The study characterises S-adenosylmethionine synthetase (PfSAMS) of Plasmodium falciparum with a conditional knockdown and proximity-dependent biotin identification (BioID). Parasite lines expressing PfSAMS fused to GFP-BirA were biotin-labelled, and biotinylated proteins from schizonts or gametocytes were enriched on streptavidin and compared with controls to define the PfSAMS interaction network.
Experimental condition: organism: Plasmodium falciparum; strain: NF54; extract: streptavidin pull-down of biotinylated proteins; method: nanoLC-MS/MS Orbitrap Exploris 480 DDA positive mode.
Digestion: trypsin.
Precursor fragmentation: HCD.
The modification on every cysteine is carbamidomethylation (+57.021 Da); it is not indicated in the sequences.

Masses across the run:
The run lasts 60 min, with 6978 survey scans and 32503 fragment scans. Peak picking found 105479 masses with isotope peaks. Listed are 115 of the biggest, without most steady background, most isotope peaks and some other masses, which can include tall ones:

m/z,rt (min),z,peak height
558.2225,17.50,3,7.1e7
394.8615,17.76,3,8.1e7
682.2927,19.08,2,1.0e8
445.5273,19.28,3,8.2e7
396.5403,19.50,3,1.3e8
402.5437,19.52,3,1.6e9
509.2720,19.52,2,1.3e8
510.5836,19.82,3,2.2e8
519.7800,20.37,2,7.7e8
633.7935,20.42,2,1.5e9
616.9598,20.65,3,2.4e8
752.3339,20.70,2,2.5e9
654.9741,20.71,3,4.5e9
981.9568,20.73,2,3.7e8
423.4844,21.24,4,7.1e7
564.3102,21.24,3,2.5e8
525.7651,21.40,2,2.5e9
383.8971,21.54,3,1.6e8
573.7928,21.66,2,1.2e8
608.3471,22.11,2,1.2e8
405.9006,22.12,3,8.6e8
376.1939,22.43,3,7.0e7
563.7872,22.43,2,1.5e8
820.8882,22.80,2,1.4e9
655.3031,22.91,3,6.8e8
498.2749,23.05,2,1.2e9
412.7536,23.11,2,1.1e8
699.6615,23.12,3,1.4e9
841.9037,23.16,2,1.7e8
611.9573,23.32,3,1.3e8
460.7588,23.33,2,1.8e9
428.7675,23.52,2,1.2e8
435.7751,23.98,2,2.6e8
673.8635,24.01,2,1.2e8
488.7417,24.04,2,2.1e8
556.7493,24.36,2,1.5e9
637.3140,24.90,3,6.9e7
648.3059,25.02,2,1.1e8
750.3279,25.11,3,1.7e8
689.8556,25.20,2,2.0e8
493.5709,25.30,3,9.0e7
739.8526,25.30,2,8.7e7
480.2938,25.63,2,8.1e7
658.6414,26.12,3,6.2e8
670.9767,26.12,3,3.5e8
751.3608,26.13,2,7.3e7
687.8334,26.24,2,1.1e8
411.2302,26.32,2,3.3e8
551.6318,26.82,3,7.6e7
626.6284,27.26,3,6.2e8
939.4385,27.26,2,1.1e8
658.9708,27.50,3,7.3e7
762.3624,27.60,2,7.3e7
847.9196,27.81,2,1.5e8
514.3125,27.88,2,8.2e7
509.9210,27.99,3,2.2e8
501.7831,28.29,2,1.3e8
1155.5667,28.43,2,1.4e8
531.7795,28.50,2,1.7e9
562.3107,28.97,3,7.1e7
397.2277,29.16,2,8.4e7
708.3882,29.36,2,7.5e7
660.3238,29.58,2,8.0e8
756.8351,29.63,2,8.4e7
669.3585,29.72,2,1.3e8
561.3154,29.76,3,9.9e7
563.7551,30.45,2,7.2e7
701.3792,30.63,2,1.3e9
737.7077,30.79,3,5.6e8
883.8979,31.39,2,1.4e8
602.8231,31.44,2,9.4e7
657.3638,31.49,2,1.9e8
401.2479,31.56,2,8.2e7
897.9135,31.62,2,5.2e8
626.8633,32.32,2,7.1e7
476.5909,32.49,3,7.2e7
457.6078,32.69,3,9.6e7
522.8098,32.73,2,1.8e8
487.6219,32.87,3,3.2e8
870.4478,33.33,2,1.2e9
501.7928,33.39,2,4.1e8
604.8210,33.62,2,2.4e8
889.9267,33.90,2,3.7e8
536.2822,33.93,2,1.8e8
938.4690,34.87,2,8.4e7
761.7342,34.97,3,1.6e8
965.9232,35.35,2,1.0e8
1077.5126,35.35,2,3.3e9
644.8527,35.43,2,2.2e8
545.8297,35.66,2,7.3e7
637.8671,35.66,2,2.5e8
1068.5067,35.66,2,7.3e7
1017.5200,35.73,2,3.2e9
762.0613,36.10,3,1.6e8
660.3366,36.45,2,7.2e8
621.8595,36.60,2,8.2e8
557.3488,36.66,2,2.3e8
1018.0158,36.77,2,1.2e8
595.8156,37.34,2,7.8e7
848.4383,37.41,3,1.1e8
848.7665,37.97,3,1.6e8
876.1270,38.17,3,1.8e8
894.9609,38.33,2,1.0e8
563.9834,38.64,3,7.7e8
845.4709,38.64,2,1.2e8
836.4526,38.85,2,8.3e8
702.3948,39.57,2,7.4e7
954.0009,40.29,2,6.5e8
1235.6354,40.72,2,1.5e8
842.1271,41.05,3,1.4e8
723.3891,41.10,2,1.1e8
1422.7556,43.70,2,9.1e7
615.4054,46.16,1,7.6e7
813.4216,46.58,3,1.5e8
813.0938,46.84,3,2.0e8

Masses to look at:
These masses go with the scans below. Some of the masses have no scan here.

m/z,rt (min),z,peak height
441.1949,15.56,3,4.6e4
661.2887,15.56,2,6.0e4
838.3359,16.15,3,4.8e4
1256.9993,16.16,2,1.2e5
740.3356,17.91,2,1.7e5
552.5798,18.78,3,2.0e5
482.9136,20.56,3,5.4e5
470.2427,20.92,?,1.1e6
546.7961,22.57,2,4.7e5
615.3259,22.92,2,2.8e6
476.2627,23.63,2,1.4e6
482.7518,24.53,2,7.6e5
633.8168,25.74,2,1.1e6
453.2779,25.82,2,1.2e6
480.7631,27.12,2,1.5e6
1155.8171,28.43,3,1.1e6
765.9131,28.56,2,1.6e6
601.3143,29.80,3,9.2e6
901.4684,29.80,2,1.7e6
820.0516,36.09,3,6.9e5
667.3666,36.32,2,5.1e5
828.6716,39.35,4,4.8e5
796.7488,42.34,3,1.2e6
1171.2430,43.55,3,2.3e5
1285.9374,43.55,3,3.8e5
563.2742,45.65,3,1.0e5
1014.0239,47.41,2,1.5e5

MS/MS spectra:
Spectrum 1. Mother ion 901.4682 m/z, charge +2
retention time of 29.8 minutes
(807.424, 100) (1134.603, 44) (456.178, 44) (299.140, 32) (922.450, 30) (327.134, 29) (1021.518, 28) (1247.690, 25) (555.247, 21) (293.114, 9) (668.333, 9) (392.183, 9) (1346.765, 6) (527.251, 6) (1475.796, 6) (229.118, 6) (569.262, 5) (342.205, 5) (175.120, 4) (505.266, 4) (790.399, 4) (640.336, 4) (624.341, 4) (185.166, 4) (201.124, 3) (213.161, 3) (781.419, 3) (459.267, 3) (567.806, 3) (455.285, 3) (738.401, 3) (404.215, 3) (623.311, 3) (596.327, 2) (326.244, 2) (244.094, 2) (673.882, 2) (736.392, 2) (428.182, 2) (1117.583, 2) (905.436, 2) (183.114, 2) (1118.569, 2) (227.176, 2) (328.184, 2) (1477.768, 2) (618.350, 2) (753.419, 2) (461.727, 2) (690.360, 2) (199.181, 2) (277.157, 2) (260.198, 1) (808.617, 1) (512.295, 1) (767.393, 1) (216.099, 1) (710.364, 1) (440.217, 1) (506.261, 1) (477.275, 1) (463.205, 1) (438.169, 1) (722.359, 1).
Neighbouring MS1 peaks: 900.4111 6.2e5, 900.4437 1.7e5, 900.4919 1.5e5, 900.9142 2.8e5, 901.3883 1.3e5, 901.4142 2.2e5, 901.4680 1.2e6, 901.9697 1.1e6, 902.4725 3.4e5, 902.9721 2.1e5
Likeliest peptide: YYEVILVDPNHNAVR - 0.99
Peak labels:
(807.424, 100) [y7] (1134.603, 44) [y10] (456.178, 44) [b3] (299.140, 32) [a2] (922.450, 30) [y8] (327.134, 29) [b2] (1021.518, 28) [y9] (1247.690, 25) [y11] (555.247, 21) [b4] (293.114, 9) [int. YE] (668.333, 9) [b5] (392.183, 9) [int. YEV] (1346.765, 6) [y12] (527.251, 6) [a4] (1475.796, 6) [y13] (229.118, 6) [int. EV] (569.262, 5) [?] (342.205, 5) [int. EVI] (175.120, 4) [y1] (505.266, 4) [int. YEVI] (790.399, 4) [y7-NH3] (640.336, 4) [a5] (624.341, 4) [y11^2+] (185.166, 4) [int. VI-CO] (201.124, 3) [int. EV-CO] (213.161, 3) [int. VI] (781.419, 3) [b6] (459.267, 3) [y4] (567.806, 3) [y10^2+] (455.285, 3) [int. EVIL] (738.401, 3) [y13^2+] (404.215, 3) [y7^2+] (623.311, 3) [?] (596.327, 2) [y5] (326.244, 2) [int. VIL] (244.094, 2) [?] (673.882, 2) [y12^2+] (736.392, 2) [?] (428.182, 2) [a3] (1117.583, 2) [y10-NH3] (905.436, 2) [y8-NH3] (183.114, 2) [?] (1118.569, 2) [?] (227.176, 2) [int. IL] (328.184, 2) [?] (1477.768, 2) [?] (618.350, 2) [?] (753.419, 2) [a6] (461.727, 2) [y8^2+] (690.360, 2) [?] (199.181, 2) [int. IL-CO] (277.157, 2) [?] (260.198, 1) [?] (808.617, 1) [?] (512.295, 1) [?] (767.393, 1) [?] (216.099, 1) [?] (710.364, 1) [y6] (440.217, 1) [?] (506.261, 1) [?] (477.275, 1) [?] (463.205, 1) [int. PNHN] (438.169, 1) [b3-H2O] (722.359, 1) [?].

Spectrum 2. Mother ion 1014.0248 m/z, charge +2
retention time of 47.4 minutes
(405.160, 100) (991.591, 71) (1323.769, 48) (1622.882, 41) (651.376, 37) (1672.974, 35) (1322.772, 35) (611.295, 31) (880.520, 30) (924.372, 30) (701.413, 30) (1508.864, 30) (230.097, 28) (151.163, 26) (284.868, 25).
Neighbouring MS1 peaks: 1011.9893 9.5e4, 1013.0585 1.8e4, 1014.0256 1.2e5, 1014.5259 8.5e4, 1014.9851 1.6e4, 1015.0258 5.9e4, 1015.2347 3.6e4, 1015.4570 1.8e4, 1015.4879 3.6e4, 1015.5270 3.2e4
Likeliest peptide: CPFN(+0.98)GQFAILAGVYEVIK - 0.55
Peak labels:
(405.160, 100) [b3] (991.591, 71) [y9] (1323.769, 48) [y12 13C] (1622.882, 41) [y15] (651.376, 37) [y5] (1672.974, 35) [?] (1322.772, 35) [y12] (611.295, 31) [?] (880.520, 30) [?] (924.372, 30) [?] (701.413, 30) [?] (1508.864, 30) [?] (230.097, 28) [a2] (151.163, 26) [?] (284.868, 25) [?].

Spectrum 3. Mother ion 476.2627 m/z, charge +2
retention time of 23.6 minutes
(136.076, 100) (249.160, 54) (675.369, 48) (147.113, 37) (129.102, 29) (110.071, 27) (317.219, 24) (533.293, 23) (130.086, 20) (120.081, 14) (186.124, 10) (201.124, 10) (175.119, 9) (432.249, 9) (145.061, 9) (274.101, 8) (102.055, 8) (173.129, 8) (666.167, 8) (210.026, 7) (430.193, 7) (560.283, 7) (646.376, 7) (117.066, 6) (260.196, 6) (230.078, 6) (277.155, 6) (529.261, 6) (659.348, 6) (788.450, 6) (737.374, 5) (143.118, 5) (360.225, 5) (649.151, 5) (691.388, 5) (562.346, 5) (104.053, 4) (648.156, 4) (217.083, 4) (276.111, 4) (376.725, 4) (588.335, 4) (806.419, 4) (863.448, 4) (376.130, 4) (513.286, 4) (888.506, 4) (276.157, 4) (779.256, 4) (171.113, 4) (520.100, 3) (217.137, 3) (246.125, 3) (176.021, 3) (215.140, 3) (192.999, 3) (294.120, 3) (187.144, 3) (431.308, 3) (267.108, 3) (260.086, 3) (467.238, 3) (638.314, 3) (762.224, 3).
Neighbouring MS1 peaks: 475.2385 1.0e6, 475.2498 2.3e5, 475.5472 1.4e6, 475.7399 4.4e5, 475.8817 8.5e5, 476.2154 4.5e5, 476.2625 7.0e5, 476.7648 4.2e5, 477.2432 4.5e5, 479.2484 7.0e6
Likeliest peptide: YISIDNVK - 0.80
Peak labels:
(136.076, 100) [imm. Y] (249.160, 54) [a2] (675.369, 48) [y6] (147.113, 37) [y1] (129.102, 29) [y1-H2O] (110.071, 27) [?] (317.219, 24) [?] (533.293, 23) [?] (130.086, 20) [y1-NH3] (120.081, 14) [?] (186.124, 10) [?] (201.124, 10) [int. IS] (175.119, 9) [?] (432.249, 9) [?] (145.061, 9) [?] (274.101, 8) [?] (102.055, 8) [?] (173.129, 8) [int. IS-CO] (666.167, 8) [?] (210.026, 7) [?] (430.193, 7) [int. SIDN] (560.283, 7) [?] (646.376, 7) [?] (117.066, 6) [?] (260.196, 6) [?] (230.078, 6) [int. DN] (277.155, 6) [b2] (529.261, 6) [?] (659.348, 6) [?] (788.450, 6) [y7] (737.374, 5) [?] (143.118, 5) [?] (360.225, 5) [y3] (649.151, 5) [?] (691.388, 5) [?] (562.346, 5) [?] (104.053, 4) [?] (648.156, 4) [?] (217.083, 4) [?] (276.111, 4) [?] (376.725, 4) [?] (588.335, 4) [y5] (806.419, 4) [?] (863.448, 4) [?] (376.130, 4) [?] (513.286, 4) [?] (888.506, 4) [?] (276.157, 4) [?] (779.256, 4) [?] (171.113, 4) [?] (520.100, 3) [?] (217.137, 3) [?] (246.125, 3) [?] (176.021, 3) [?] (215.140, 3) [?] (192.999, 3) [?] (294.120, 3) [?] (187.144, 3) [?] (431.308, 3) [?] (267.108, 3) [?] (260.086, 3) [?] (467.238, 3) [?] (638.314, 3) [?] (762.224, 3) [?].

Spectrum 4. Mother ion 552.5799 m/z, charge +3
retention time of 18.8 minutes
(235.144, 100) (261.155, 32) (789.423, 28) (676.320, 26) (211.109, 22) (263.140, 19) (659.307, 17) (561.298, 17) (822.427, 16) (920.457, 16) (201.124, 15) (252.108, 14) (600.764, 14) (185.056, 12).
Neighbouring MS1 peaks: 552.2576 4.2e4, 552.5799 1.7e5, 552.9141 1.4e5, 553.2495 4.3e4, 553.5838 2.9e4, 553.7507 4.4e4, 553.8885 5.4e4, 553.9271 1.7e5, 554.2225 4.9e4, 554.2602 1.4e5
Likeliest peptide: YVDDENMIDGKDNK - 0.90
Peak labels:
(235.144, 100) [a2] (261.155, 32) [y2] (789.423, 28) [y7] (676.320, 26) [y6] (211.109, 22) [?] (263.140, 19) [b2] (659.307, 17) [y6-NH3] (561.298, 17) [y5] (822.427, 16) [?] (920.457, 16) [y8] (201.124, 15) [?] (252.108, 14) [?] (600.764, 14) [?] (185.056, 12) [?].

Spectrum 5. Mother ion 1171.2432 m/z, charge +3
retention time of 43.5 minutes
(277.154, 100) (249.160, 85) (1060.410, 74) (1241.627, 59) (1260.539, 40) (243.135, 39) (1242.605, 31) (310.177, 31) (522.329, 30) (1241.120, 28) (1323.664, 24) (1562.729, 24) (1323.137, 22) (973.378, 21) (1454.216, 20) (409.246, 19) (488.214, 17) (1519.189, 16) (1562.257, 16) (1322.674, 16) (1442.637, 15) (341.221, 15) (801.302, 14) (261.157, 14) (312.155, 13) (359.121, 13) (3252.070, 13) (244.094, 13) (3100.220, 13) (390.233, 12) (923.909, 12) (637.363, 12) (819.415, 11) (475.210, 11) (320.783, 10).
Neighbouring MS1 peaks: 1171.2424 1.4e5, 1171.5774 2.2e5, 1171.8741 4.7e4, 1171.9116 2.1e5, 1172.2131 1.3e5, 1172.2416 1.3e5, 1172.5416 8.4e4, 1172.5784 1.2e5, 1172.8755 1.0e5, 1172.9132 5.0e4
Likeliest peptide: YLISEFDYPNFEIDDTVKNEMNQAILVYK - 0.90
Peak labels:
(277.154, 100) [b2] (249.160, 85) [a2] (1060.410, 74) [?] (1241.627, 59) [y21^2+ 13C] (1260.539, 40) [?] (243.135, 39) [?] (1242.605, 31) [?] (310.177, 31) [y2] (522.329, 30) [y4] (1241.120, 28) [y21^2+] (1323.664, 24) [?] (1562.729, 24) [?] (1323.137, 22) [?] (973.378, 21) [?] (1454.216, 20) [?] (409.246, 19) [y3] (488.214, 17) [int. PNFE] (1519.189, 16) [?] (1562.257, 16) [?] (1322.674, 16) [y11] (1442.637, 15) [?] (341.221, 15) [?] (801.302, 14) [?] (261.157, 14) [?] (312.155, 13) [?] (359.121, 13) [?] (3252.070, 13) [?] (244.094, 13) [?] (3100.220, 13) [?] (390.233, 12) [b3] (923.909, 12) [?] (637.363, 12) [?] (819.415, 11) [?] (475.210, 11) [?] (320.783, 10) [?].

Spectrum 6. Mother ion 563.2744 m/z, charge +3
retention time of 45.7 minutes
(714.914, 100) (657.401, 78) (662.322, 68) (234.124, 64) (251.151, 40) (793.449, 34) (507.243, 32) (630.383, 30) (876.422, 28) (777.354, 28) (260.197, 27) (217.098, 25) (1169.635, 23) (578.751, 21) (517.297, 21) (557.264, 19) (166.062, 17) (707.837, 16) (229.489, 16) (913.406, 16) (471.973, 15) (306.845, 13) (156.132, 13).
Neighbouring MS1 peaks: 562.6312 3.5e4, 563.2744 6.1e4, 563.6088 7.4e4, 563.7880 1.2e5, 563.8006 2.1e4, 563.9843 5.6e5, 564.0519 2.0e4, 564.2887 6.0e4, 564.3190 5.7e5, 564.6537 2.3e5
Likeliest peptide: unidentified

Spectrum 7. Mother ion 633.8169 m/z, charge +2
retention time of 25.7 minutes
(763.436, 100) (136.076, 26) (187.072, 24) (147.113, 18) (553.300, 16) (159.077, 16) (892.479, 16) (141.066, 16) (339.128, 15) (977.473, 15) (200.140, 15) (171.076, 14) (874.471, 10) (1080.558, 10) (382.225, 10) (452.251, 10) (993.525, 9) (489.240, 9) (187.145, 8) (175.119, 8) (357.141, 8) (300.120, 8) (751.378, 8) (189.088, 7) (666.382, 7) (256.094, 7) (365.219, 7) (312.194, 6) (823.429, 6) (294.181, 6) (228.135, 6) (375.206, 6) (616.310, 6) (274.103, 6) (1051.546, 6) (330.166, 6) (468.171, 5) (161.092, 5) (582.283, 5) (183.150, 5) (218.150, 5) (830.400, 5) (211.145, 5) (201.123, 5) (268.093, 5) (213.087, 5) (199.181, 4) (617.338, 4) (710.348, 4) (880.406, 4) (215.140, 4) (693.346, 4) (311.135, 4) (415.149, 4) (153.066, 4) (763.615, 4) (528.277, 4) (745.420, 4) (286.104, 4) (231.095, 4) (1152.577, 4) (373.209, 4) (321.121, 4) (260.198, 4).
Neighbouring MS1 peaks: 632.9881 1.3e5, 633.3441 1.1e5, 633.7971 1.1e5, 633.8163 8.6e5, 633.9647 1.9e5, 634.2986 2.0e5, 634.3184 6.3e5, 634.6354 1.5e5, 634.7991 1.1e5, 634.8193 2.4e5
Likeliest peptide: ADSTEPLTSFAK - 0.99
Peak labels:
(763.436, 100) [y7] (136.076, 26) [?] (187.072, 24) [b2] (147.113, 18) [y1] (553.300, 16) [y5] (159.077, 16) [a2] (892.479, 16) [y8] (141.066, 16) [?] (339.128, 15) [?] (977.473, 15) [?] (200.140, 15) [y2-H2O] (171.076, 14) [int. ST-H2O] (874.471, 10) [y8-H2O] (1080.558, 10) [y10] (382.225, 10) [y7^2+] (452.251, 10) [y4] (993.525, 9) [y9] (489.240, 9) [?] (187.145, 8) [int. LT-CO] (175.119, 8) [?] (357.141, 8) [b4-H2O] (300.120, 8) [?] (751.378, 8) [?] (189.088, 7) [int. ST] (666.382, 7) [y6] (256.094, 7) [b3-H2O] (365.219, 7) [y3] (312.194, 6) [int. PLT] (823.429, 6) [?] (294.181, 6) [int. PLT-H2O] (228.135, 6) [?] (375.206, 6) [?] (616.310, 6) [?] (274.103, 6) [b3] (1051.546, 6) [?] (330.166, 6) [?] (468.171, 5) [?] (161.092, 5) [int. ST-CO] (582.283, 5) [?] (183.150, 5) [int. PL-CO] (218.150, 5) [y2] (830.400, 5) [?] (211.145, 5) [int. PL] (201.123, 5) [y2-NH3] (268.093, 5) [?] (213.087, 5) [?] (199.181, 4) [?] (617.338, 4) [?] (710.348, 4) [?] (880.406, 4) [?] (215.140, 4) [int. LT] (693.346, 4) [?] (311.135, 4) [?] (415.149, 4) [?] (153.066, 4) [?] (763.615, 4) [?] (528.277, 4) [?] (745.420, 4) [y7-H2O] (286.104, 4) [?] (231.095, 4) [?] (1152.577, 4) [?] (373.209, 4) [?] (321.121, 4) [?] (260.198, 4) [?].

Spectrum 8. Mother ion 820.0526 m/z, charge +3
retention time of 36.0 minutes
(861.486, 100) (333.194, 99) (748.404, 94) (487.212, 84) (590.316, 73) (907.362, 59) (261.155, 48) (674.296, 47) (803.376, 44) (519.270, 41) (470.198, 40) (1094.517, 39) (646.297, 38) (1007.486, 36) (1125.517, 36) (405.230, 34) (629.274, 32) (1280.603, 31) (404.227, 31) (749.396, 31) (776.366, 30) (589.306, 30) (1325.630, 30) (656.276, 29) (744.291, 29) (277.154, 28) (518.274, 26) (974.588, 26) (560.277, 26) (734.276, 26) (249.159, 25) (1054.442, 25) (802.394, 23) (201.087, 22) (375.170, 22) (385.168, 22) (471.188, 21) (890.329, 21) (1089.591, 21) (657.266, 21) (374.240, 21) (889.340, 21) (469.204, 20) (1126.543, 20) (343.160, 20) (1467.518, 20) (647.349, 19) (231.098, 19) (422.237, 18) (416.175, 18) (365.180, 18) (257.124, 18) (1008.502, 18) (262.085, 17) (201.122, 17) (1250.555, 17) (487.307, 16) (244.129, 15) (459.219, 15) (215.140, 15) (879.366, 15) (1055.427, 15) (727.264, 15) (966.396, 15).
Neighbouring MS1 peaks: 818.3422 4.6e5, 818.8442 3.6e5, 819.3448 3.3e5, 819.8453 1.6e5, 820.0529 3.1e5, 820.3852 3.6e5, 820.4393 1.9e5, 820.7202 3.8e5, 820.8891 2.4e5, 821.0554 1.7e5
Likeliest peptide: QEHYGEYFSNNDIITCLINK - 0.99
Peak labels:
(861.486, 100) [y7] (333.194, 99) [?] (748.404, 94) [y6] (487.212, 84) [?] (590.316, 73) [?] (907.362, 59) [b7] (261.155, 48) [y2] (674.296, 47) [?] (803.376, 44) [?] (519.270, 41) [?] (470.198, 40) [?] (1094.517, 39) [?] (646.297, 38) [?] (1007.486, 36) [?] (1125.517, 36) [?] (405.230, 34) [?] (629.274, 32) [?] (1280.603, 31) [?] (404.227, 31) [?] (749.396, 31) [?] (776.366, 30) [?] (589.306, 30) [?] (1325.630, 30) [?] (656.276, 29) [?] (744.291, 29) [b6] (277.154, 28) [?] (518.274, 26) [?] (974.588, 26) [y8] (560.277, 26) [?] (734.276, 26) [b12-NH3^2+] (249.159, 25) [?] (1054.442, 25) [b8] (802.394, 23) [?] (201.087, 22) [?] (375.170, 22) [int. ITC] (385.168, 22) [?] (471.188, 21) [?] (890.329, 21) [b7-NH3] (1089.591, 21) [y9] (657.266, 21) [?] (374.240, 21) [y3] (889.340, 21) [b7-H2O] (469.204, 20) [?] (1126.543, 20) [?] (343.160, 20) [int. NDI] (1467.518, 20) [b12-NH3] (647.349, 19) [y5] (231.098, 19) [?] (422.237, 18) [y7-H2O^2+] (416.175, 18) [?] (365.180, 18) [?] (257.124, 18) [?] (1008.502, 18) [?] (262.085, 17) [?] (201.122, 17) [?] (1250.555, 17) [?] (487.307, 16) [?] (244.129, 15) [y2-NH3] (459.219, 15) [?] (215.140, 15) [?] (879.366, 15) [a7] (1055.427, 15) [?] (727.264, 15) [b6-NH3] (966.396, 15) [?].

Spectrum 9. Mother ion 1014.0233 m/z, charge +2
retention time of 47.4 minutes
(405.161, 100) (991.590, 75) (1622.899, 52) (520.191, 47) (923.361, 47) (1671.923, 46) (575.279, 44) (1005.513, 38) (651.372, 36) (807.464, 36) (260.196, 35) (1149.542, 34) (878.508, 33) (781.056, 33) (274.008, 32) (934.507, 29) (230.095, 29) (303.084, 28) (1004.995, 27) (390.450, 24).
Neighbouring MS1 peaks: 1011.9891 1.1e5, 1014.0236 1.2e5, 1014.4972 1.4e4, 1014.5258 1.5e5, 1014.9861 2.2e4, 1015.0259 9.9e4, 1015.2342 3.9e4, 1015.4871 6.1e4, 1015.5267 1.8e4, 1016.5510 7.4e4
Likeliest peptide: CPFN(+0.98)GQFAILAGVYEVIK - 0.90
Peak labels:
(405.161, 100) [b3] (991.590, 75) [y9] (1622.899, 52) [y15] (520.191, 47) [b4] (923.361, 47) [b8] (1671.923, 46) [?] (575.279, 44) [?] (1005.513, 38) [prec-NH3^2+] (651.372, 36) [y5] (807.464, 36) [y7] (260.196, 35) [y2] (1149.542, 34) [b10] (878.508, 33) [y8] (781.056, 33) [?] (274.008, 32) [?] (934.507, 29) [?] (230.095, 29) [a2] (303.084, 28) [?] (1004.995, 27) [prec-H2O^2+] (390.450, 24) [?].

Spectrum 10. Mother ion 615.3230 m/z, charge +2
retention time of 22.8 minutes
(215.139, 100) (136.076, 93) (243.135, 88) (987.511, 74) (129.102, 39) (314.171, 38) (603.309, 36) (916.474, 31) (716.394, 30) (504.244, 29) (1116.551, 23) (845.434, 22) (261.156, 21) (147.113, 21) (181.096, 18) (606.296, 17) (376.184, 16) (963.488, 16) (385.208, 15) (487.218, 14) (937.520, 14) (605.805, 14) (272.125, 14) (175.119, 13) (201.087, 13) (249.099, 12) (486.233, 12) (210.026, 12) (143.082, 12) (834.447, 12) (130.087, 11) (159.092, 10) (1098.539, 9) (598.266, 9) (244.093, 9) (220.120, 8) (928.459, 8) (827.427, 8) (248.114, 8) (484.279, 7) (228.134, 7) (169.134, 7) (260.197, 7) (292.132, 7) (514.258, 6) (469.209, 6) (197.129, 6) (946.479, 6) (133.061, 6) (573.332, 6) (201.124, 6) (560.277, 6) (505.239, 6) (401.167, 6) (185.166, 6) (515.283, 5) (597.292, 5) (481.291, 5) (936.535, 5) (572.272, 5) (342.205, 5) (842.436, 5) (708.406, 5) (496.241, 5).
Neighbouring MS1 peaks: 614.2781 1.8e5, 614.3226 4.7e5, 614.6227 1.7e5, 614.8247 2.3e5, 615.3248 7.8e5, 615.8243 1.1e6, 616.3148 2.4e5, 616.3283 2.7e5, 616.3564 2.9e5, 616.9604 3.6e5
Likeliest peptide: IEAAELVQDNK - 0.99
Peak labels:
(215.139, 100) [a2] (136.076, 93) [?] (243.135, 88) [b2] (987.511, 74) [y9] (129.102, 39) [y1-H2O] (314.171, 38) [b3] (603.309, 36) [y5] (916.474, 31) [y8] (716.394, 30) [y6] (504.244, 29) [y4] (1116.551, 23) [y10] (845.434, 22) [y7] (261.156, 21) [y2] (147.113, 21) [y1] (181.096, 18) [?] (606.296, 17) [?] (376.184, 16) [y3] (963.488, 16) [?] (385.208, 15) [b4] (487.218, 14) [y4-NH3] (937.520, 14) [?] (605.805, 14) [?] (272.125, 14) [int. EAA] (175.119, 13) [?] (201.087, 13) [int. EA] (249.099, 12) [?] (486.233, 12) [y4-H2O] (210.026, 12) [?] (143.082, 12) [int. AA] (834.447, 12) [?] (130.087, 11) [y1-NH3] (159.092, 10) [?] (1098.539, 9) [y10-H2O] (598.266, 9) [?] (244.093, 9) [int. QD] (220.120, 8) [?] (928.459, 8) [?] (827.427, 8) [y7-H2O] (248.114, 8) [?] (484.279, 7) [?] (228.134, 7) [int. VQ] (169.134, 7) [?] (260.197, 7) [?] (292.132, 7) [?] (514.258, 6) [?] (469.209, 6) [?] (197.129, 6) [?] (946.479, 6) [?] (133.061, 6) [?] (573.332, 6) [?] (201.124, 6) [?] (560.277, 6) [?] (505.239, 6) [?] (401.167, 6) [int. EAAE] (185.166, 6) [?] (515.283, 5) [?] (597.292, 5) [?] (481.291, 5) [?] (936.535, 5) [?] (572.272, 5) [?] (342.205, 5) [int. ELV] (842.436, 5) [?] (708.406, 5) [?] (496.241, 5) [b5-H2O].

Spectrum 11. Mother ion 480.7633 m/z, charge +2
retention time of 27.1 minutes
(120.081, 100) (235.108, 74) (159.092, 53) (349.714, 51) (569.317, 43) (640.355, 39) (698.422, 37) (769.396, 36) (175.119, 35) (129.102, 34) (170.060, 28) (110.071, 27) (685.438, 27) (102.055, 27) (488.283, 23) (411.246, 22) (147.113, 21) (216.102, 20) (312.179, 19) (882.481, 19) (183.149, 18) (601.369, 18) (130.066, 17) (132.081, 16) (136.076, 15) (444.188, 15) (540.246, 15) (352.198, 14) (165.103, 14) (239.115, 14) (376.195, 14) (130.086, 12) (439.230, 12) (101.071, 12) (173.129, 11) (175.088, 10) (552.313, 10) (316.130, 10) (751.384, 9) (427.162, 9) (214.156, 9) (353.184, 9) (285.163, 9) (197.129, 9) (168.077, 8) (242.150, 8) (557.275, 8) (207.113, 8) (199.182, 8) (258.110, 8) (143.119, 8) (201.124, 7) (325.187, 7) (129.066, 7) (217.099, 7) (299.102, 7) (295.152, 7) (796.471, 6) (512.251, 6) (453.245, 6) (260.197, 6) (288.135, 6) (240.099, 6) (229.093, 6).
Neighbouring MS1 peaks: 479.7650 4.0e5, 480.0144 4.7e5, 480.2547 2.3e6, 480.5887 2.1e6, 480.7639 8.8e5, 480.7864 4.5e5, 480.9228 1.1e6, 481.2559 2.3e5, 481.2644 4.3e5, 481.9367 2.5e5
Likeliest peptide: DFPINNIK - 0.90
Peak labels:
(120.081, 100) [imm. F] (235.108, 74) [a2] (159.092, 53) [?] (349.714, 51) [y6^2+] (569.317, 43) [?] (640.355, 39) [?] (698.422, 37) [y6] (769.396, 36) [?] (175.119, 35) [?] (129.102, 34) [y1-H2O] (170.060, 28) [?] (110.071, 27) [?] (685.438, 27) [?] (102.055, 27) [?] (488.283, 23) [y4] (411.246, 22) [?] (147.113, 21) [y1] (216.102, 20) [?] (312.179, 19) [?] (882.481, 19) [?] (183.149, 18) [?] (601.369, 18) [y5] (130.066, 17) [?] (132.081, 16) [?] (136.076, 15) [?] (444.188, 15) [?] (540.246, 15) [?] (352.198, 14) [?] (165.103, 14) [?] (239.115, 14) [?] (376.195, 14) [?] (130.086, 12) [y1-NH3] (439.230, 12) [int. PINN] (101.071, 12) [?] (173.129, 11) [?] (175.088, 10) [?] (552.313, 10) [int. PINNI] (316.130, 10) [?] (751.384, 9) [?] (427.162, 9) [?] (214.156, 9) [?] (353.184, 9) [?] (285.163, 9) [?] (197.129, 9) [?] (168.077, 8) [?] (242.150, 8) [?] (557.275, 8) [?] (207.113, 8) [?] (199.182, 8) [?] (258.110, 8) [?] (143.119, 8) [?] (201.124, 7) [?] (325.187, 7) [int. PIN] (129.066, 7) [?] (217.099, 7) [?] (299.102, 7) [?] (295.152, 7) [?] (796.471, 6) [?] (512.251, 6) [?] (453.245, 6) [?] (260.197, 6) [y2] (288.135, 6) [?] (240.099, 6) [?] (229.093, 6) [?].
Probably co-isolated: WEQLLEASAVHR (3+, m/z 480.25): 175.119 is y1 | 312.179 is y2 | 316.130 is b2 | 411.246 is y3 | 444.188 is b3 | 557.275 is b4 | 569.317 is y5 | 640.355 is y6 | 769.396 is y7 | 882.481 is y8

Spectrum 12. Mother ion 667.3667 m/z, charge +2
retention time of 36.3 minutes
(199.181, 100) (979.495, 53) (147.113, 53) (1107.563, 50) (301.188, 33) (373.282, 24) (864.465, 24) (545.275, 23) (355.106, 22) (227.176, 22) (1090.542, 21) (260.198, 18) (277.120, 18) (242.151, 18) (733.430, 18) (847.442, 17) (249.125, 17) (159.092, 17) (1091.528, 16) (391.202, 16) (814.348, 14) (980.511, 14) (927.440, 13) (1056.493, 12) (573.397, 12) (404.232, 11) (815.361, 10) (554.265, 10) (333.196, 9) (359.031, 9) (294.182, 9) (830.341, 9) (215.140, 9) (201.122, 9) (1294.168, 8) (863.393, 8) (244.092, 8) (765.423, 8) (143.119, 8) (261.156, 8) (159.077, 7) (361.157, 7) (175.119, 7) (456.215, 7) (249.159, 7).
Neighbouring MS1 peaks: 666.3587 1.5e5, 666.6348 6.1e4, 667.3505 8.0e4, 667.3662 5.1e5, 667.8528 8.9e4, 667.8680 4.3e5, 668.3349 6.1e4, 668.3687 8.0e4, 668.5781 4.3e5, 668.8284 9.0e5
Likeliest peptide: LLQDMCSILLK - 0.99
Peak labels:
(199.181, 100) [a2] (979.495, 53) [y8] (147.113, 53) [y1] (1107.563, 50) [y9] (301.188, 33) [?] (373.282, 24) [y3] (864.465, 24) [y7] (545.275, 23) [y9-H2O^2+] (355.106, 22) [?] (227.176, 22) [b2] (1090.542, 21) [?] (260.198, 18) [y2] (277.120, 18) [?] (242.151, 18) [int. LQ] (733.430, 18) [y6] (847.442, 17) [y7-NH3] (249.125, 17) [?] (159.092, 17) [?] (1091.528, 16) [?] (391.202, 16) [?] (814.348, 14) [?] (980.511, 14) [?] (927.440, 13) [?] (1056.493, 12) [?] (573.397, 12) [y5] (404.232, 11) [?] (815.361, 10) [?] (554.265, 10) [?] (333.196, 9) [?] (359.031, 9) [?] (294.182, 9) [?] (830.341, 9) [?] (215.140, 9) [?] (201.122, 9) [int. SI] (1294.168, 8) [?] (863.393, 8) [?] (244.092, 8) [int. QD] (765.423, 8) [?] (143.119, 8) [?] (261.156, 8) [?] (159.077, 7) [?] (361.157, 7) [int. CSI] (175.119, 7) [?] (456.215, 7) [?] (249.159, 7) [?].

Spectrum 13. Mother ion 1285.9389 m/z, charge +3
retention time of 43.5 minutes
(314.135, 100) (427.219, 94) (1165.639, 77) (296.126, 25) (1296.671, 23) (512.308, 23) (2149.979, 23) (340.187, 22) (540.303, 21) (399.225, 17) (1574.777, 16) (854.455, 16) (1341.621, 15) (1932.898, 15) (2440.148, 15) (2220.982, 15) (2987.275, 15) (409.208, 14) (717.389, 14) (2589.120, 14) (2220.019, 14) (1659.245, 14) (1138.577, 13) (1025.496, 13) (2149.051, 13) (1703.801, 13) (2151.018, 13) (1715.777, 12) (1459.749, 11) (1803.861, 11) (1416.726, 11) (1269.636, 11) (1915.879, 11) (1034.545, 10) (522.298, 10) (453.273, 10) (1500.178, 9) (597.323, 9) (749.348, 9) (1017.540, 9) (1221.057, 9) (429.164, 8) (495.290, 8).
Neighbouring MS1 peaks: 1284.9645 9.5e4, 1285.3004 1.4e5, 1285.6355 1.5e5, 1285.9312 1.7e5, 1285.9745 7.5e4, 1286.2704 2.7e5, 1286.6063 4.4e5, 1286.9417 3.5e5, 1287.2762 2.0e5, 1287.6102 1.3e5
Likeliest peptide: SPELIGAGDQGIMFGYATDETENYMPLTHHYATLL - 0.90
Peak labels:
(314.135, 100) [b3] (427.219, 94) [b4] (1165.639, 77) [y10] (296.126, 25) [b3-H2O] (1296.671, 23) [y11] (512.308, 23) [a5] (2149.979, 23) [?] (340.187, 22) [int. PEL] (540.303, 21) [b5] (399.225, 17) [a4] (1574.777, 16) [?] (854.455, 16) [y7] (1341.621, 15) [?] (1932.898, 15) [y16] (2440.148, 15) [y21] (2220.982, 15) [?] (2987.275, 15) [?] (409.208, 14) [b4-H2O] (717.389, 14) [y6] (2589.120, 14) [?] (2220.019, 14) [y19] (1659.245, 14) [?] (1138.577, 13) [b12] (1025.496, 13) [b11] (2149.051, 13) [?] (1703.801, 13) [?] (2151.018, 13) [?] (1715.777, 12) [?] (1459.749, 11) [y12] (1803.861, 11) [y15] (1416.726, 11) [?] (1269.636, 11) [b13] (1915.879, 11) [y16-NH3] (1034.545, 10) [?] (522.298, 10) [b5-H2O] (453.273, 10) [int. PELI] (1500.178, 9) [y26-NH3^2+] (597.323, 9) [b6] (749.348, 9) [?] (1017.540, 9) [?] (1221.057, 9) [?] (429.164, 8) [?] (495.290, 8) [?].

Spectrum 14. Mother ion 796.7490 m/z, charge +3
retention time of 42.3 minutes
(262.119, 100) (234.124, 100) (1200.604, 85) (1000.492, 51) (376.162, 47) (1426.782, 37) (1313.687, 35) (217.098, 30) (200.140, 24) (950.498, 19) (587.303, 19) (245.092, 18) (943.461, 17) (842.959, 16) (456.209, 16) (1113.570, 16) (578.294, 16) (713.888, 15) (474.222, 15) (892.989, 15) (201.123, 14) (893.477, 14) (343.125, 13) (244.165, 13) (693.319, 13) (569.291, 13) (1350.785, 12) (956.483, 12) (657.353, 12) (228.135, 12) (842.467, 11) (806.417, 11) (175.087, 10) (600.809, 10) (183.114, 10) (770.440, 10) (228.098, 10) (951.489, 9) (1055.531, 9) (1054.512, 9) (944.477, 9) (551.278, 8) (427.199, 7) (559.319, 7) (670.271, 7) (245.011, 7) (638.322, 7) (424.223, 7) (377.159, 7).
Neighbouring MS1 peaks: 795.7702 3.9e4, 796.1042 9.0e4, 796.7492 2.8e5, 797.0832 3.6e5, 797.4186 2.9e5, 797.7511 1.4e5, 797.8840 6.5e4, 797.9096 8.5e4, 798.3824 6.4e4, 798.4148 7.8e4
Likeliest peptide: NFNIDTGSILISIGHIDSCALK - 0.99
Peak labels:
(262.119, 100) [b2] (234.124, 100) [a2] (1200.604, 85) [y11] (1000.492, 51) [y9] (376.162, 47) [b3] (1426.782, 37) [y13] (1313.687, 35) [y12] (217.098, 30) [?] (200.140, 24) [int. NI-CO] (950.498, 19) [y18^2+] (587.303, 19) [?] (245.092, 18) [b2-NH3] (943.461, 17) [y8] (842.959, 16) [?] (456.209, 16) [?] (1113.570, 16) [y10] (578.294, 16) [y5] (713.888, 15) [y13^2+] (474.222, 15) [?] (892.989, 15) [y17^2+] (201.123, 14) [int. SI] (893.477, 14) [?] (343.125, 13) [?] (244.165, 13) [?] (693.319, 13) [y6] (569.291, 13) [?] (1350.785, 12) [?] (956.483, 12) [?] (657.353, 12) [y12^2+] (228.135, 12) [int. NI] (842.467, 11) [y16^2+] (806.417, 11) [y7] (175.087, 10) [?] (600.809, 10) [y11^2+] (183.114, 10) [int. SI-H2O] (770.440, 10) [y14^2+] (228.098, 10) [?] (951.489, 9) [?] (1055.531, 9) [y20-NH3^2+] (1054.512, 9) [?] (944.477, 9) [?] (551.278, 8) [?] (427.199, 7) [?] (559.319, 7) [?] (670.271, 7) [?] (245.011, 7) [?] (638.322, 7) [?] (424.223, 7) [?] (377.159, 7) [?].

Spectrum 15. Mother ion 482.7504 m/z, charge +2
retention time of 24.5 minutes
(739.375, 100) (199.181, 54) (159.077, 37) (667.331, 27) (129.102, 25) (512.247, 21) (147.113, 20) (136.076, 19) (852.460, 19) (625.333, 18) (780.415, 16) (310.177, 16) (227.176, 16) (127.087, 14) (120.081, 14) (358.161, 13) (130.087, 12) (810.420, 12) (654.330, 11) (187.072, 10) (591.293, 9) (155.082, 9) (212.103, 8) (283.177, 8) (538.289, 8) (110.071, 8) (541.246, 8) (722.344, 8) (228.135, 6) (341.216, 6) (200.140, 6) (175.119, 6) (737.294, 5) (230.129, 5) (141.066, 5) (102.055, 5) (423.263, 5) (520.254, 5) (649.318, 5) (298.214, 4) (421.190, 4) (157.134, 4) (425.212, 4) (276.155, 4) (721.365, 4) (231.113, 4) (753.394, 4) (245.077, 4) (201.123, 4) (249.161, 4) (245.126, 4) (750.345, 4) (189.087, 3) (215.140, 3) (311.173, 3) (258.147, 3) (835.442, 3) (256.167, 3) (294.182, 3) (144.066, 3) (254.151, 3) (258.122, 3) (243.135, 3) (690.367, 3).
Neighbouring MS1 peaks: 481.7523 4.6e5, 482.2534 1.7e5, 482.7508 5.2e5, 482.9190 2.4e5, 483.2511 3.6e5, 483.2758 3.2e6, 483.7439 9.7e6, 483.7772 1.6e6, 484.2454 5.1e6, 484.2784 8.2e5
Likeliest peptide: GPGVISCFK - 0.99
Peak labels:
(739.375, 100) [?] (199.181, 54) [?] (159.077, 37) [?] (667.331, 27) [?] (129.102, 25) [y1-H2O] (512.247, 21) [?] (147.113, 20) [y1] (136.076, 19) [?] (852.460, 19) [?] (625.333, 18) [?] (780.415, 16) [?] (310.177, 16) [?] (227.176, 16) [?] (127.087, 14) [a2] (120.081, 14) [imm. F] (358.161, 13) [?] (130.087, 12) [y1-NH3] (810.420, 12) [y7] (654.330, 11) [y5] (187.072, 10) [?] (591.293, 9) [?] (155.082, 9) [b2] (212.103, 8) [b3] (283.177, 8) [a4] (538.289, 8) [?] (110.071, 8) [?] (541.246, 8) [y4] (722.344, 8) [?] (228.135, 6) [?] (341.216, 6) [?] (200.140, 6) [?] (175.119, 6) [?] (737.294, 5) [?] (230.129, 5) [?] (141.066, 5) [?] (102.055, 5) [?] (423.263, 5) [?] (520.254, 5) [?] (649.318, 5) [?] (298.214, 4) [?] (421.190, 4) [?] (157.134, 4) [?] (425.212, 4) [?] (276.155, 4) [?] (721.365, 4) [?] (231.113, 4) [?] (753.394, 4) [y6] (245.077, 4) [?] (201.123, 4) [?] (249.161, 4) [?] (245.126, 4) [?] (750.345, 4) [?] (189.087, 3) [?] (215.140, 3) [?] (311.173, 3) [b4] (258.147, 3) [?] (835.442, 3) [?] (256.167, 3) [?] (294.182, 3) [y2] (144.066, 3) [?] (254.151, 3) [?] (258.122, 3) [?] (243.135, 3) [?] (690.367, 3) [?].

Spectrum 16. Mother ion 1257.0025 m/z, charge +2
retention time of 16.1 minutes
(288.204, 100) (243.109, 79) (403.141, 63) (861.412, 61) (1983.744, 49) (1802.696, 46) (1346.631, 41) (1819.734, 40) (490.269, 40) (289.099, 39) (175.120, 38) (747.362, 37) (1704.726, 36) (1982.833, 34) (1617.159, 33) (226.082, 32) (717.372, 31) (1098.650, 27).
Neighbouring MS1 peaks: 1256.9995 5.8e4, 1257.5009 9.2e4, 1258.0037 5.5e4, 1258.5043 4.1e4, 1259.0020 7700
Likeliest peptide: NQCQYDENDQNDQNEQSDLR - 0.99
Peak labels:
(288.204, 100) [y2] (243.109, 79) [b2] (403.141, 63) [b3] (861.412, 61) [y7] (1983.744, 49) [?] (1802.696, 46) [y15-NH3] (1346.631, 41) [?] (1819.734, 40) [y15] (490.269, 40) [y4] (289.099, 39) [int. QC] (175.120, 38) [y1] (747.362, 37) [y6] (1704.726, 36) [y14] (1982.833, 34) [y16] (1617.159, 33) [?] (226.082, 32) [b2-NH3] (717.372, 31) [?] (1098.650, 27) [?].

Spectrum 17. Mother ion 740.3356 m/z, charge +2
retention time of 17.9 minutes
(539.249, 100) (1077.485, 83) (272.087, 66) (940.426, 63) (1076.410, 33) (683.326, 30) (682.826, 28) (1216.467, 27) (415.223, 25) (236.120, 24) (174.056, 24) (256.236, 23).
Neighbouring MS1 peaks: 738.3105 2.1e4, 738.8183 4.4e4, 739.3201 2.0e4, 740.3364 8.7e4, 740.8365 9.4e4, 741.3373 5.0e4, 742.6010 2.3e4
Likeliest peptide: DSSIHYDEEGTVK - 0.90
Peak labels:
(539.249, 100) [y9^2+] (1077.485, 83) [y9] (272.087, 66) [b3-H2O] (940.426, 63) [y8] (1076.410, 33) [b9] (683.326, 30) [y12^2+ 13C] (682.826, 28) [y12^2+] (1216.467, 27) [b11-H2O] (415.223, 25) [?] (236.120, 24) [?] (174.056, 24) [?] (256.236, 23) [?].

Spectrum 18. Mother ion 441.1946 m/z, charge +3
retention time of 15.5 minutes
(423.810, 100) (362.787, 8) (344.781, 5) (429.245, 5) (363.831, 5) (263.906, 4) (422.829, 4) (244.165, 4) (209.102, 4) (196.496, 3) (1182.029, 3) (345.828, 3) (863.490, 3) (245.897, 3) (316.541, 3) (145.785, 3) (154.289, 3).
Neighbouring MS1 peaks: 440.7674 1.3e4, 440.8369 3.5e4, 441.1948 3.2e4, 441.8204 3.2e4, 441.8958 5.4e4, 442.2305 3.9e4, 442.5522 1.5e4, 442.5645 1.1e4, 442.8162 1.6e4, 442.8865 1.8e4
Likeliest peptide: AHCTEYMNAPK - 0.90
Peak labels:
(423.810, 100) [?] (362.787, 8) [?] (344.781, 5) [?] (429.245, 5) [y4] (363.831, 5) [?] (263.906, 4) [?] (422.829, 4) [?] (244.165, 4) [y2] (209.102, 4) [b2] (196.496, 3) [?] (1182.029, 3) [?] (345.828, 3) [?] (863.490, 3) [?] (245.897, 3) [?] (316.541, 3) [?] (145.785, 3) [?] (154.289, 3) [?].

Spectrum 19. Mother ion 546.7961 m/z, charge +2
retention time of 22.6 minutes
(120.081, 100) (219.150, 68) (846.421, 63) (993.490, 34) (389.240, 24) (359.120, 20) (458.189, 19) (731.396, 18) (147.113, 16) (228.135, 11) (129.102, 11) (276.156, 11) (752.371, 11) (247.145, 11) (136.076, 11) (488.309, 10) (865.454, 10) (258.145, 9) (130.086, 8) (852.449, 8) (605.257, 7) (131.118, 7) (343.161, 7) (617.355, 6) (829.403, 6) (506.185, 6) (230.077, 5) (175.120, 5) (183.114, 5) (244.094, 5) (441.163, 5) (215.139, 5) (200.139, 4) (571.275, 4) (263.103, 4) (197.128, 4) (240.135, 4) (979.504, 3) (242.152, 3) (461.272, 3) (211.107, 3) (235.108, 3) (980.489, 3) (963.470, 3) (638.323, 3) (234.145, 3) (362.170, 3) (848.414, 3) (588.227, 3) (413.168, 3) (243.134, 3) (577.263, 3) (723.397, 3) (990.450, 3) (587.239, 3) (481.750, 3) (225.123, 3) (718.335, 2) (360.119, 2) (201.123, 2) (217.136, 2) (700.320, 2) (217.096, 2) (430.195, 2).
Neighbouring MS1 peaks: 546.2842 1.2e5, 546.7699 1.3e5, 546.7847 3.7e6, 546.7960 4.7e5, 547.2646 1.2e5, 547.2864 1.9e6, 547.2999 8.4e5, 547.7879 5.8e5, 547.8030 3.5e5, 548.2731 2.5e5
Likeliest peptide: LNINACLFK - 0.35; else LNINNSYVR - 0.30
Peak labels (first sequence):
(120.081, 100) [imm. F] (219.150, 68) [?] (846.421, 63) [?] (993.490, 34) [?] (389.240, 24) [?] (359.120, 20) [?] (458.189, 19) [?] (731.396, 18) [?] (147.113, 16) [y1] (228.135, 11) [b2] (129.102, 11) [y1-H2O] (276.156, 11) [?] (752.371, 11) [y6] (247.145, 11) [?] (136.076, 11) [?] (488.309, 10) [?] (865.454, 10) [y7] (258.145, 9) [?] (130.086, 8) [y1-NH3] (852.449, 8) [?] (605.257, 7) [?] (131.118, 7) [?] (343.161, 7) [?] (617.355, 6) [?] (829.403, 6) [?] (506.185, 6) [?] (230.077, 5) [?] (175.120, 5) [?] (183.114, 5) [?] (244.094, 5) [?] (441.163, 5) [?] (215.139, 5) [?] (200.139, 4) [a2] (571.275, 4) [?] (263.103, 4) [?] (197.128, 4) [?] (240.135, 4) [?] (979.504, 3) [y8] (242.152, 3) [?] (461.272, 3) [?] (211.107, 3) [b2-NH3] (235.108, 3) [?] (980.489, 3) [?] (963.470, 3) [?] (638.323, 3) [y5] (234.145, 3) [?] (362.170, 3) [?] (848.414, 3) [?] (588.227, 3) [?] (413.168, 3) [?] (243.134, 3) [?] (577.263, 3) [?] (723.397, 3) [?] (990.450, 3) [?] (587.239, 3) [?] (481.750, 3) [y8-NH3^2+] (225.123, 3) [?] (718.335, 2) [?] (360.119, 2) [?] (201.123, 2) [?] (217.136, 2) [?] (700.320, 2) [?] (217.096, 2) [?] (430.195, 2) [?].
Probably co-isolated: VFDNEVIEK (2+, m/z 546.78): 247.145 is b2 | 276.156 is y2 | 362.170 is b3 | 389.240 is y3 | 488.309 is y4 | 605.257 is b5 | 731.396 is y6 | 846.421 is y7 | 993.490 is y8

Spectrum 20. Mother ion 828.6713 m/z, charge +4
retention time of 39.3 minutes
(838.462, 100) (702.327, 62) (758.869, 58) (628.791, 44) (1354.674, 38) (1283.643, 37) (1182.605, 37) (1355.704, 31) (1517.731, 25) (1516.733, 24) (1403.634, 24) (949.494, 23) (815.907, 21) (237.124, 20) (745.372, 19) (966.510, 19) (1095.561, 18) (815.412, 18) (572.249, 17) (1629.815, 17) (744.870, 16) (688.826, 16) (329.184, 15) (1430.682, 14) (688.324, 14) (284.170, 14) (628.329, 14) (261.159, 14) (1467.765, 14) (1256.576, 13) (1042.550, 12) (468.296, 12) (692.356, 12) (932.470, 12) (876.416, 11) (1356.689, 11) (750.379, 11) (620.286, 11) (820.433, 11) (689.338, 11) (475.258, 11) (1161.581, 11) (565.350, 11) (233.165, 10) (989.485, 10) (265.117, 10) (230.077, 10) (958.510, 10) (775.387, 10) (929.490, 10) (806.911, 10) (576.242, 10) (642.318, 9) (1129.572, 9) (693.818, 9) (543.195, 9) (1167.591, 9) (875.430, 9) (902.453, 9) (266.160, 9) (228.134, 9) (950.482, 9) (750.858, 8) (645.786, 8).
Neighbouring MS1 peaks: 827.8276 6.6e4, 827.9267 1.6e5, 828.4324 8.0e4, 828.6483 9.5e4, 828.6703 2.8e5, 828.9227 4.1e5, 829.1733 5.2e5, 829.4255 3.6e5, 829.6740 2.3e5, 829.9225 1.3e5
Likeliest peptide: TNIPSNEDLTRDDLFLIATSEQPLCALHK - 0.90
Peak labels:
(838.462, 100) [y7] (702.327, 62) [?] (758.869, 58) [?] (628.791, 44) [?] (1354.674, 38) [y12] (1283.643, 37) [y11] (1182.605, 37) [y10] (1355.704, 31) [?] (1517.731, 25) [?] (1516.733, 24) [?] (1403.634, 24) [?] (949.494, 23) [y8-NH3] (815.907, 21) [?] (237.124, 20) [?] (745.372, 19) [?] (966.510, 19) [y8] (1095.561, 18) [y9] (815.412, 18) [?] (572.249, 17) [?] (1629.815, 17) [?] (744.870, 16) [?] (688.826, 16) [?] (329.184, 15) [b3] (1430.682, 14) [?] (688.324, 14) [?] (284.170, 14) [y2] (628.329, 14) [y5] (261.159, 14) [?] (1467.765, 14) [y13] (1256.576, 13) [?] (1042.550, 12) [?] (468.296, 12) [y4] (692.356, 12) [int. PLCALH] (932.470, 12) [?] (876.416, 11) [?] (1356.689, 11) [?] (750.379, 11) [?] (620.286, 11) [?] (820.433, 11) [?] (689.338, 11) [?] (475.258, 11) [y8-NH3^2+] (1161.581, 11) [?] (565.350, 11) [?] (233.165, 10) [?] (989.485, 10) [?] (265.117, 10) [?] (230.077, 10) [?] (958.510, 10) [?] (775.387, 10) [?] (929.490, 10) [?] (806.911, 10) [?] (576.242, 10) [?] (642.318, 9) [y11^2+] (1129.572, 9) [?] (693.818, 9) [?] (543.195, 9) [?] (1167.591, 9) [?] (875.430, 9) [?] (902.453, 9) [?] (266.160, 9) [y2-H2O] (228.134, 9) [?] (950.482, 9) [?] (750.858, 8) [?] (645.786, 8) [?].

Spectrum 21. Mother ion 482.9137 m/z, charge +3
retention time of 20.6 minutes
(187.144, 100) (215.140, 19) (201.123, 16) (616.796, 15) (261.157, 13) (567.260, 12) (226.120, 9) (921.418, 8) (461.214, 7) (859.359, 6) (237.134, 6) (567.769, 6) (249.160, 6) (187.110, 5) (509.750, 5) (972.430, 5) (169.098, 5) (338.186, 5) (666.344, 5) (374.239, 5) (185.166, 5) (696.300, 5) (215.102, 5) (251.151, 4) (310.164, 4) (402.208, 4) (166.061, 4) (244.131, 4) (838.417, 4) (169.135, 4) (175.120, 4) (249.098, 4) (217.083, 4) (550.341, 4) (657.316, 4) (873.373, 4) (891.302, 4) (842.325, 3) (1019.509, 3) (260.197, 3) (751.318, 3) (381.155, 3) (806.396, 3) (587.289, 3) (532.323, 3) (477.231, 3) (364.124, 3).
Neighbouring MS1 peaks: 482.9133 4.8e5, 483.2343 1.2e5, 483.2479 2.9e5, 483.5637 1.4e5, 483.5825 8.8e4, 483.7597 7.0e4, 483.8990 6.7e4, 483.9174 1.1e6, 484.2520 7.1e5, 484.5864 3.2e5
Likeliest peptide: TLVDTNHEYLNK - 0.99
Peak labels:
(187.144, 100) [a2] (215.140, 19) [b2] (201.123, 16) [?] (616.796, 15) [y10^2+] (261.157, 13) [y2] (567.260, 12) [y9^2+] (226.120, 9) [?] (921.418, 8) [?] (461.214, 7) [?] (859.359, 6) [?] (237.134, 6) [?] (567.769, 6) [?] (249.160, 6) [?] (187.110, 5) [?] (509.750, 5) [y8^2+] (972.430, 5) [?] (169.098, 5) [?] (338.186, 5) [?] (666.344, 5) [y5] (374.239, 5) [y3] (185.166, 5) [?] (696.300, 5) [?] (215.102, 5) [int. VD] (251.151, 4) [?] (310.164, 4) [?] (402.208, 4) [y6^2+] (166.061, 4) [?] (244.131, 4) [y2-NH3] (838.417, 4) [?] (169.135, 4) [?] (175.120, 4) [?] (249.098, 4) [?] (217.083, 4) [int. DT] (550.341, 4) [?] (657.316, 4) [?] (873.373, 4) [?] (891.302, 4) [?] (842.325, 3) [?] (1019.509, 3) [?] (260.197, 3) [?] (751.318, 3) [?] (381.155, 3) [?] (806.396, 3) [?] (587.289, 3) [?] (532.323, 3) [?] (477.231, 3) [prec-NH3^3+] (364.124, 3) [?].

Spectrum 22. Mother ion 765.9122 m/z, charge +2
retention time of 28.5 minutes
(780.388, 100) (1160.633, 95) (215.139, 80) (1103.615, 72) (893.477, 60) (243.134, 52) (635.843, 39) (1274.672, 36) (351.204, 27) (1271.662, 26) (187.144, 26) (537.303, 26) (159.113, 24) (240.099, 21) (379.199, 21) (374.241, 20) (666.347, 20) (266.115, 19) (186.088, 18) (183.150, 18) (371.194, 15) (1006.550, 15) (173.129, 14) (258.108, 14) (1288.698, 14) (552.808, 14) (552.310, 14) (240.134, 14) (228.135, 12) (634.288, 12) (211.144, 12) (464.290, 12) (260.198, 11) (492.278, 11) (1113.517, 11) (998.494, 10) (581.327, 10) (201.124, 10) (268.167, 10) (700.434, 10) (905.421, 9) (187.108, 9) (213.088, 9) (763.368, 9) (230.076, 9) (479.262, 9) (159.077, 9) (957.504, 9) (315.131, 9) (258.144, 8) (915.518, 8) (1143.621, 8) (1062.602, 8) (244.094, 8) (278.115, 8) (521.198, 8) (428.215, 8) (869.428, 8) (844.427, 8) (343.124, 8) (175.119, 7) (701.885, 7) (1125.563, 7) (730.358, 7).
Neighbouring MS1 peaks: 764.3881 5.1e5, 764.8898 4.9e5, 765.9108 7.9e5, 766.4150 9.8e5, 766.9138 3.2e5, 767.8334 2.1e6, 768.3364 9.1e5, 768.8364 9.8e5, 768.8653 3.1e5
Likeliest peptide: IEQGPLINEYNIK - 0.99
Peak labels:
(780.388, 100) [y6] (1160.633, 95) [y10] (215.139, 80) [a2] (1103.615, 72) [y9] (893.477, 60) [y7] (243.134, 52) [b2] (635.843, 39) [y11-H2O^2+] (1274.672, 36) [?] (351.204, 27) [?] (1271.662, 26) [y11-NH3] (187.144, 26) [?] (537.303, 26) [y4] (159.113, 24) [?] (240.099, 21) [int. EQ-H2O] (379.199, 21) [?] (374.241, 20) [y3] (666.347, 20) [y5] (266.115, 19) [?] (186.088, 18) [int. QG] (183.150, 18) [int. PL-CO] (371.194, 15) [b3] (1006.550, 15) [y8] (173.129, 14) [?] (258.108, 14) [int. EQ] (1288.698, 14) [y11] (552.808, 14) [y9^2+ 13C] (552.310, 14) [y9^2+] (240.134, 14) [?] (228.135, 12) [int. IN] (634.288, 12) [?] (211.144, 12) [int. PL] (464.290, 12) [?] (260.198, 11) [y2] (492.278, 11) [?] (1113.517, 11) [?] (998.494, 10) [?] (581.327, 10) [?] (201.124, 10) [?] (268.167, 10) [int. GPL] (700.434, 10) [?] (905.421, 9) [?] (187.108, 9) [?] (213.088, 9) [?] (763.368, 9) [y6-NH3] (230.076, 9) [?] (479.262, 9) [?] (159.077, 9) [?] (957.504, 9) [?] (315.131, 9) [int. EQG] (258.144, 8) [?] (915.518, 8) [?] (1143.621, 8) [?] (1062.602, 8) [?] (244.094, 8) [int. NE] (278.115, 8) [int. YN] (521.198, 8) [int. NEYN] (428.215, 8) [b4] (869.428, 8) [?] (844.427, 8) [?] (343.124, 8) [?] (175.119, 7) [?] (701.885, 7) [?] (1125.563, 7) [?] (730.358, 7) [?].

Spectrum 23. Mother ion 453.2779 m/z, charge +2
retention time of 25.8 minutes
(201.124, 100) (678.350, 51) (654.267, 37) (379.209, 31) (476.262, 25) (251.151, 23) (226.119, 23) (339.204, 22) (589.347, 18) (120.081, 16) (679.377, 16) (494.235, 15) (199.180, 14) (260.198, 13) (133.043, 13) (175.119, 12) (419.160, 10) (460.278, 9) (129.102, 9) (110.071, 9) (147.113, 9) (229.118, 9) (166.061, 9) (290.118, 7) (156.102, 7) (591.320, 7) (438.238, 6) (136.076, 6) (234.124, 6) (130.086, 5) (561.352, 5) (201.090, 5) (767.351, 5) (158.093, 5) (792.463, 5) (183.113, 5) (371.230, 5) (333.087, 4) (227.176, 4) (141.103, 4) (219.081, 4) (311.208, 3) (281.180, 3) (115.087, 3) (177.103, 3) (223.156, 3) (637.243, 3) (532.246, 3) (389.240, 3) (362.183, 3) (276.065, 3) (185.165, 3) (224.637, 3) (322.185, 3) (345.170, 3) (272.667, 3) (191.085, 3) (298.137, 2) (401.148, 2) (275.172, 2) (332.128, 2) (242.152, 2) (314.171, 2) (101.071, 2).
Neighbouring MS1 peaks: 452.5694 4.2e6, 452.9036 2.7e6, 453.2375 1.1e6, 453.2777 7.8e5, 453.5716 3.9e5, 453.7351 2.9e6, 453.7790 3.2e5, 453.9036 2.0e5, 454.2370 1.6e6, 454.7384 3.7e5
Likeliest peptide: LLLQYGAK - 0.95
Peak labels:
(201.124, 100) [y2-NH3] (678.350, 51) [?] (654.267, 37) [?] (379.209, 31) [?] (476.262, 25) [?] (251.151, 23) [?] (226.119, 23) [?] (339.204, 22) [?] (589.347, 18) [?] (120.081, 16) [?] (679.377, 16) [y6] (494.235, 15) [?] (199.180, 14) [a2] (260.198, 13) [?] (133.043, 13) [?] (175.119, 12) [?] (419.160, 10) [?] (460.278, 9) [?] (129.102, 9) [y1-H2O] (110.071, 9) [?] (147.113, 9) [y1] (229.118, 9) [?] (166.061, 9) [?] (290.118, 7) [?] (156.102, 7) [?] (591.320, 7) [?] (438.238, 6) [y4] (136.076, 6) [imm. Y] (234.124, 6) [?] (130.086, 5) [y1-NH3] (561.352, 5) [?] (201.090, 5) [?] (767.351, 5) [?] (158.093, 5) [?] (792.463, 5) [y7] (183.113, 5) [?] (371.230, 5) [?] (333.087, 4) [?] (227.176, 4) [b2] (141.103, 4) [?] (219.081, 4) [?] (311.208, 3) [?] (281.180, 3) [?] (115.087, 3) [?] (177.103, 3) [?] (223.156, 3) [?] (637.243, 3) [?] (532.246, 3) [?] (389.240, 3) [?] (362.183, 3) [?] (276.065, 3) [?] (185.165, 3) [?] (224.637, 3) [?] (322.185, 3) [?] (345.170, 3) [?] (272.667, 3) [?] (191.085, 3) [?] (298.137, 2) [?] (401.148, 2) [?] (275.172, 2) [y3] (332.128, 2) [?] (242.152, 2) [?] (314.171, 2) [?] (101.071, 2) [imm. Q].
Probably co-isolated: IHPQIICDGFR (3+, m/z 452.57): 175.119 is y1 | 251.151 is b2 | 379.209 is y3 | 476.262 is b4 | 494.235 is y4 | 589.347 is b5 | 654.267 is y5 | 767.351 is y6

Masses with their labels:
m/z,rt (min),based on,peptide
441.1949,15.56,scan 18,AHCTEYMNAPK
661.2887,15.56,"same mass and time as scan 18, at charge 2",AHCTEYMNAPK
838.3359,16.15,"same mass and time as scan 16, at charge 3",NQCQYDENDQNDQNEQSDLR
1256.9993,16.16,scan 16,NQCQYDENDQNDQNEQSDLR
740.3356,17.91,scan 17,DSSIHYDEEGTVK
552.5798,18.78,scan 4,YVDDENMIDGKDNK
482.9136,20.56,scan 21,TLVDTNHEYLNK
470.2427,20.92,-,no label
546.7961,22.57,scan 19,LNINACLFK (only a guess)
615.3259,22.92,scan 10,IEAAELVQDNK
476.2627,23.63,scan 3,YISIDNVK (uncertain)
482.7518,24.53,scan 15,GPGVISCFK
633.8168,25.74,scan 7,ADSTEPLTSFAK
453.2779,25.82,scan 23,LLLQYGAK
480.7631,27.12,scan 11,DFPINNIK
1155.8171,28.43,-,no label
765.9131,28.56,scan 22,IEQGPLINEYNIK
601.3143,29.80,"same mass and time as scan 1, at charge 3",YYEVILVDPNHNAVR
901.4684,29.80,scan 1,YYEVILVDPNHNAVR
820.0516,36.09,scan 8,QEHYGEYFSNNDIITCLINK
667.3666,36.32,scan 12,LLQDMCSILLK
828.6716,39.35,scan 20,TNIPSNEDLTRDDLFLIATSEQPLCALHK
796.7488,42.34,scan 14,NFNIDTGSILISIGHIDSCALK
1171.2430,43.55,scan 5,YLISEFDYPNFEIDDTVKNEMNQAILVYK
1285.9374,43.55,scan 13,SPELIGAGDQGIMFGYATDETENYMPLTHHYATLL
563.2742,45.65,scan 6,no label
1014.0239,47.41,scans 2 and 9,CPFN(+0.98)GQFAILAGVYEVIK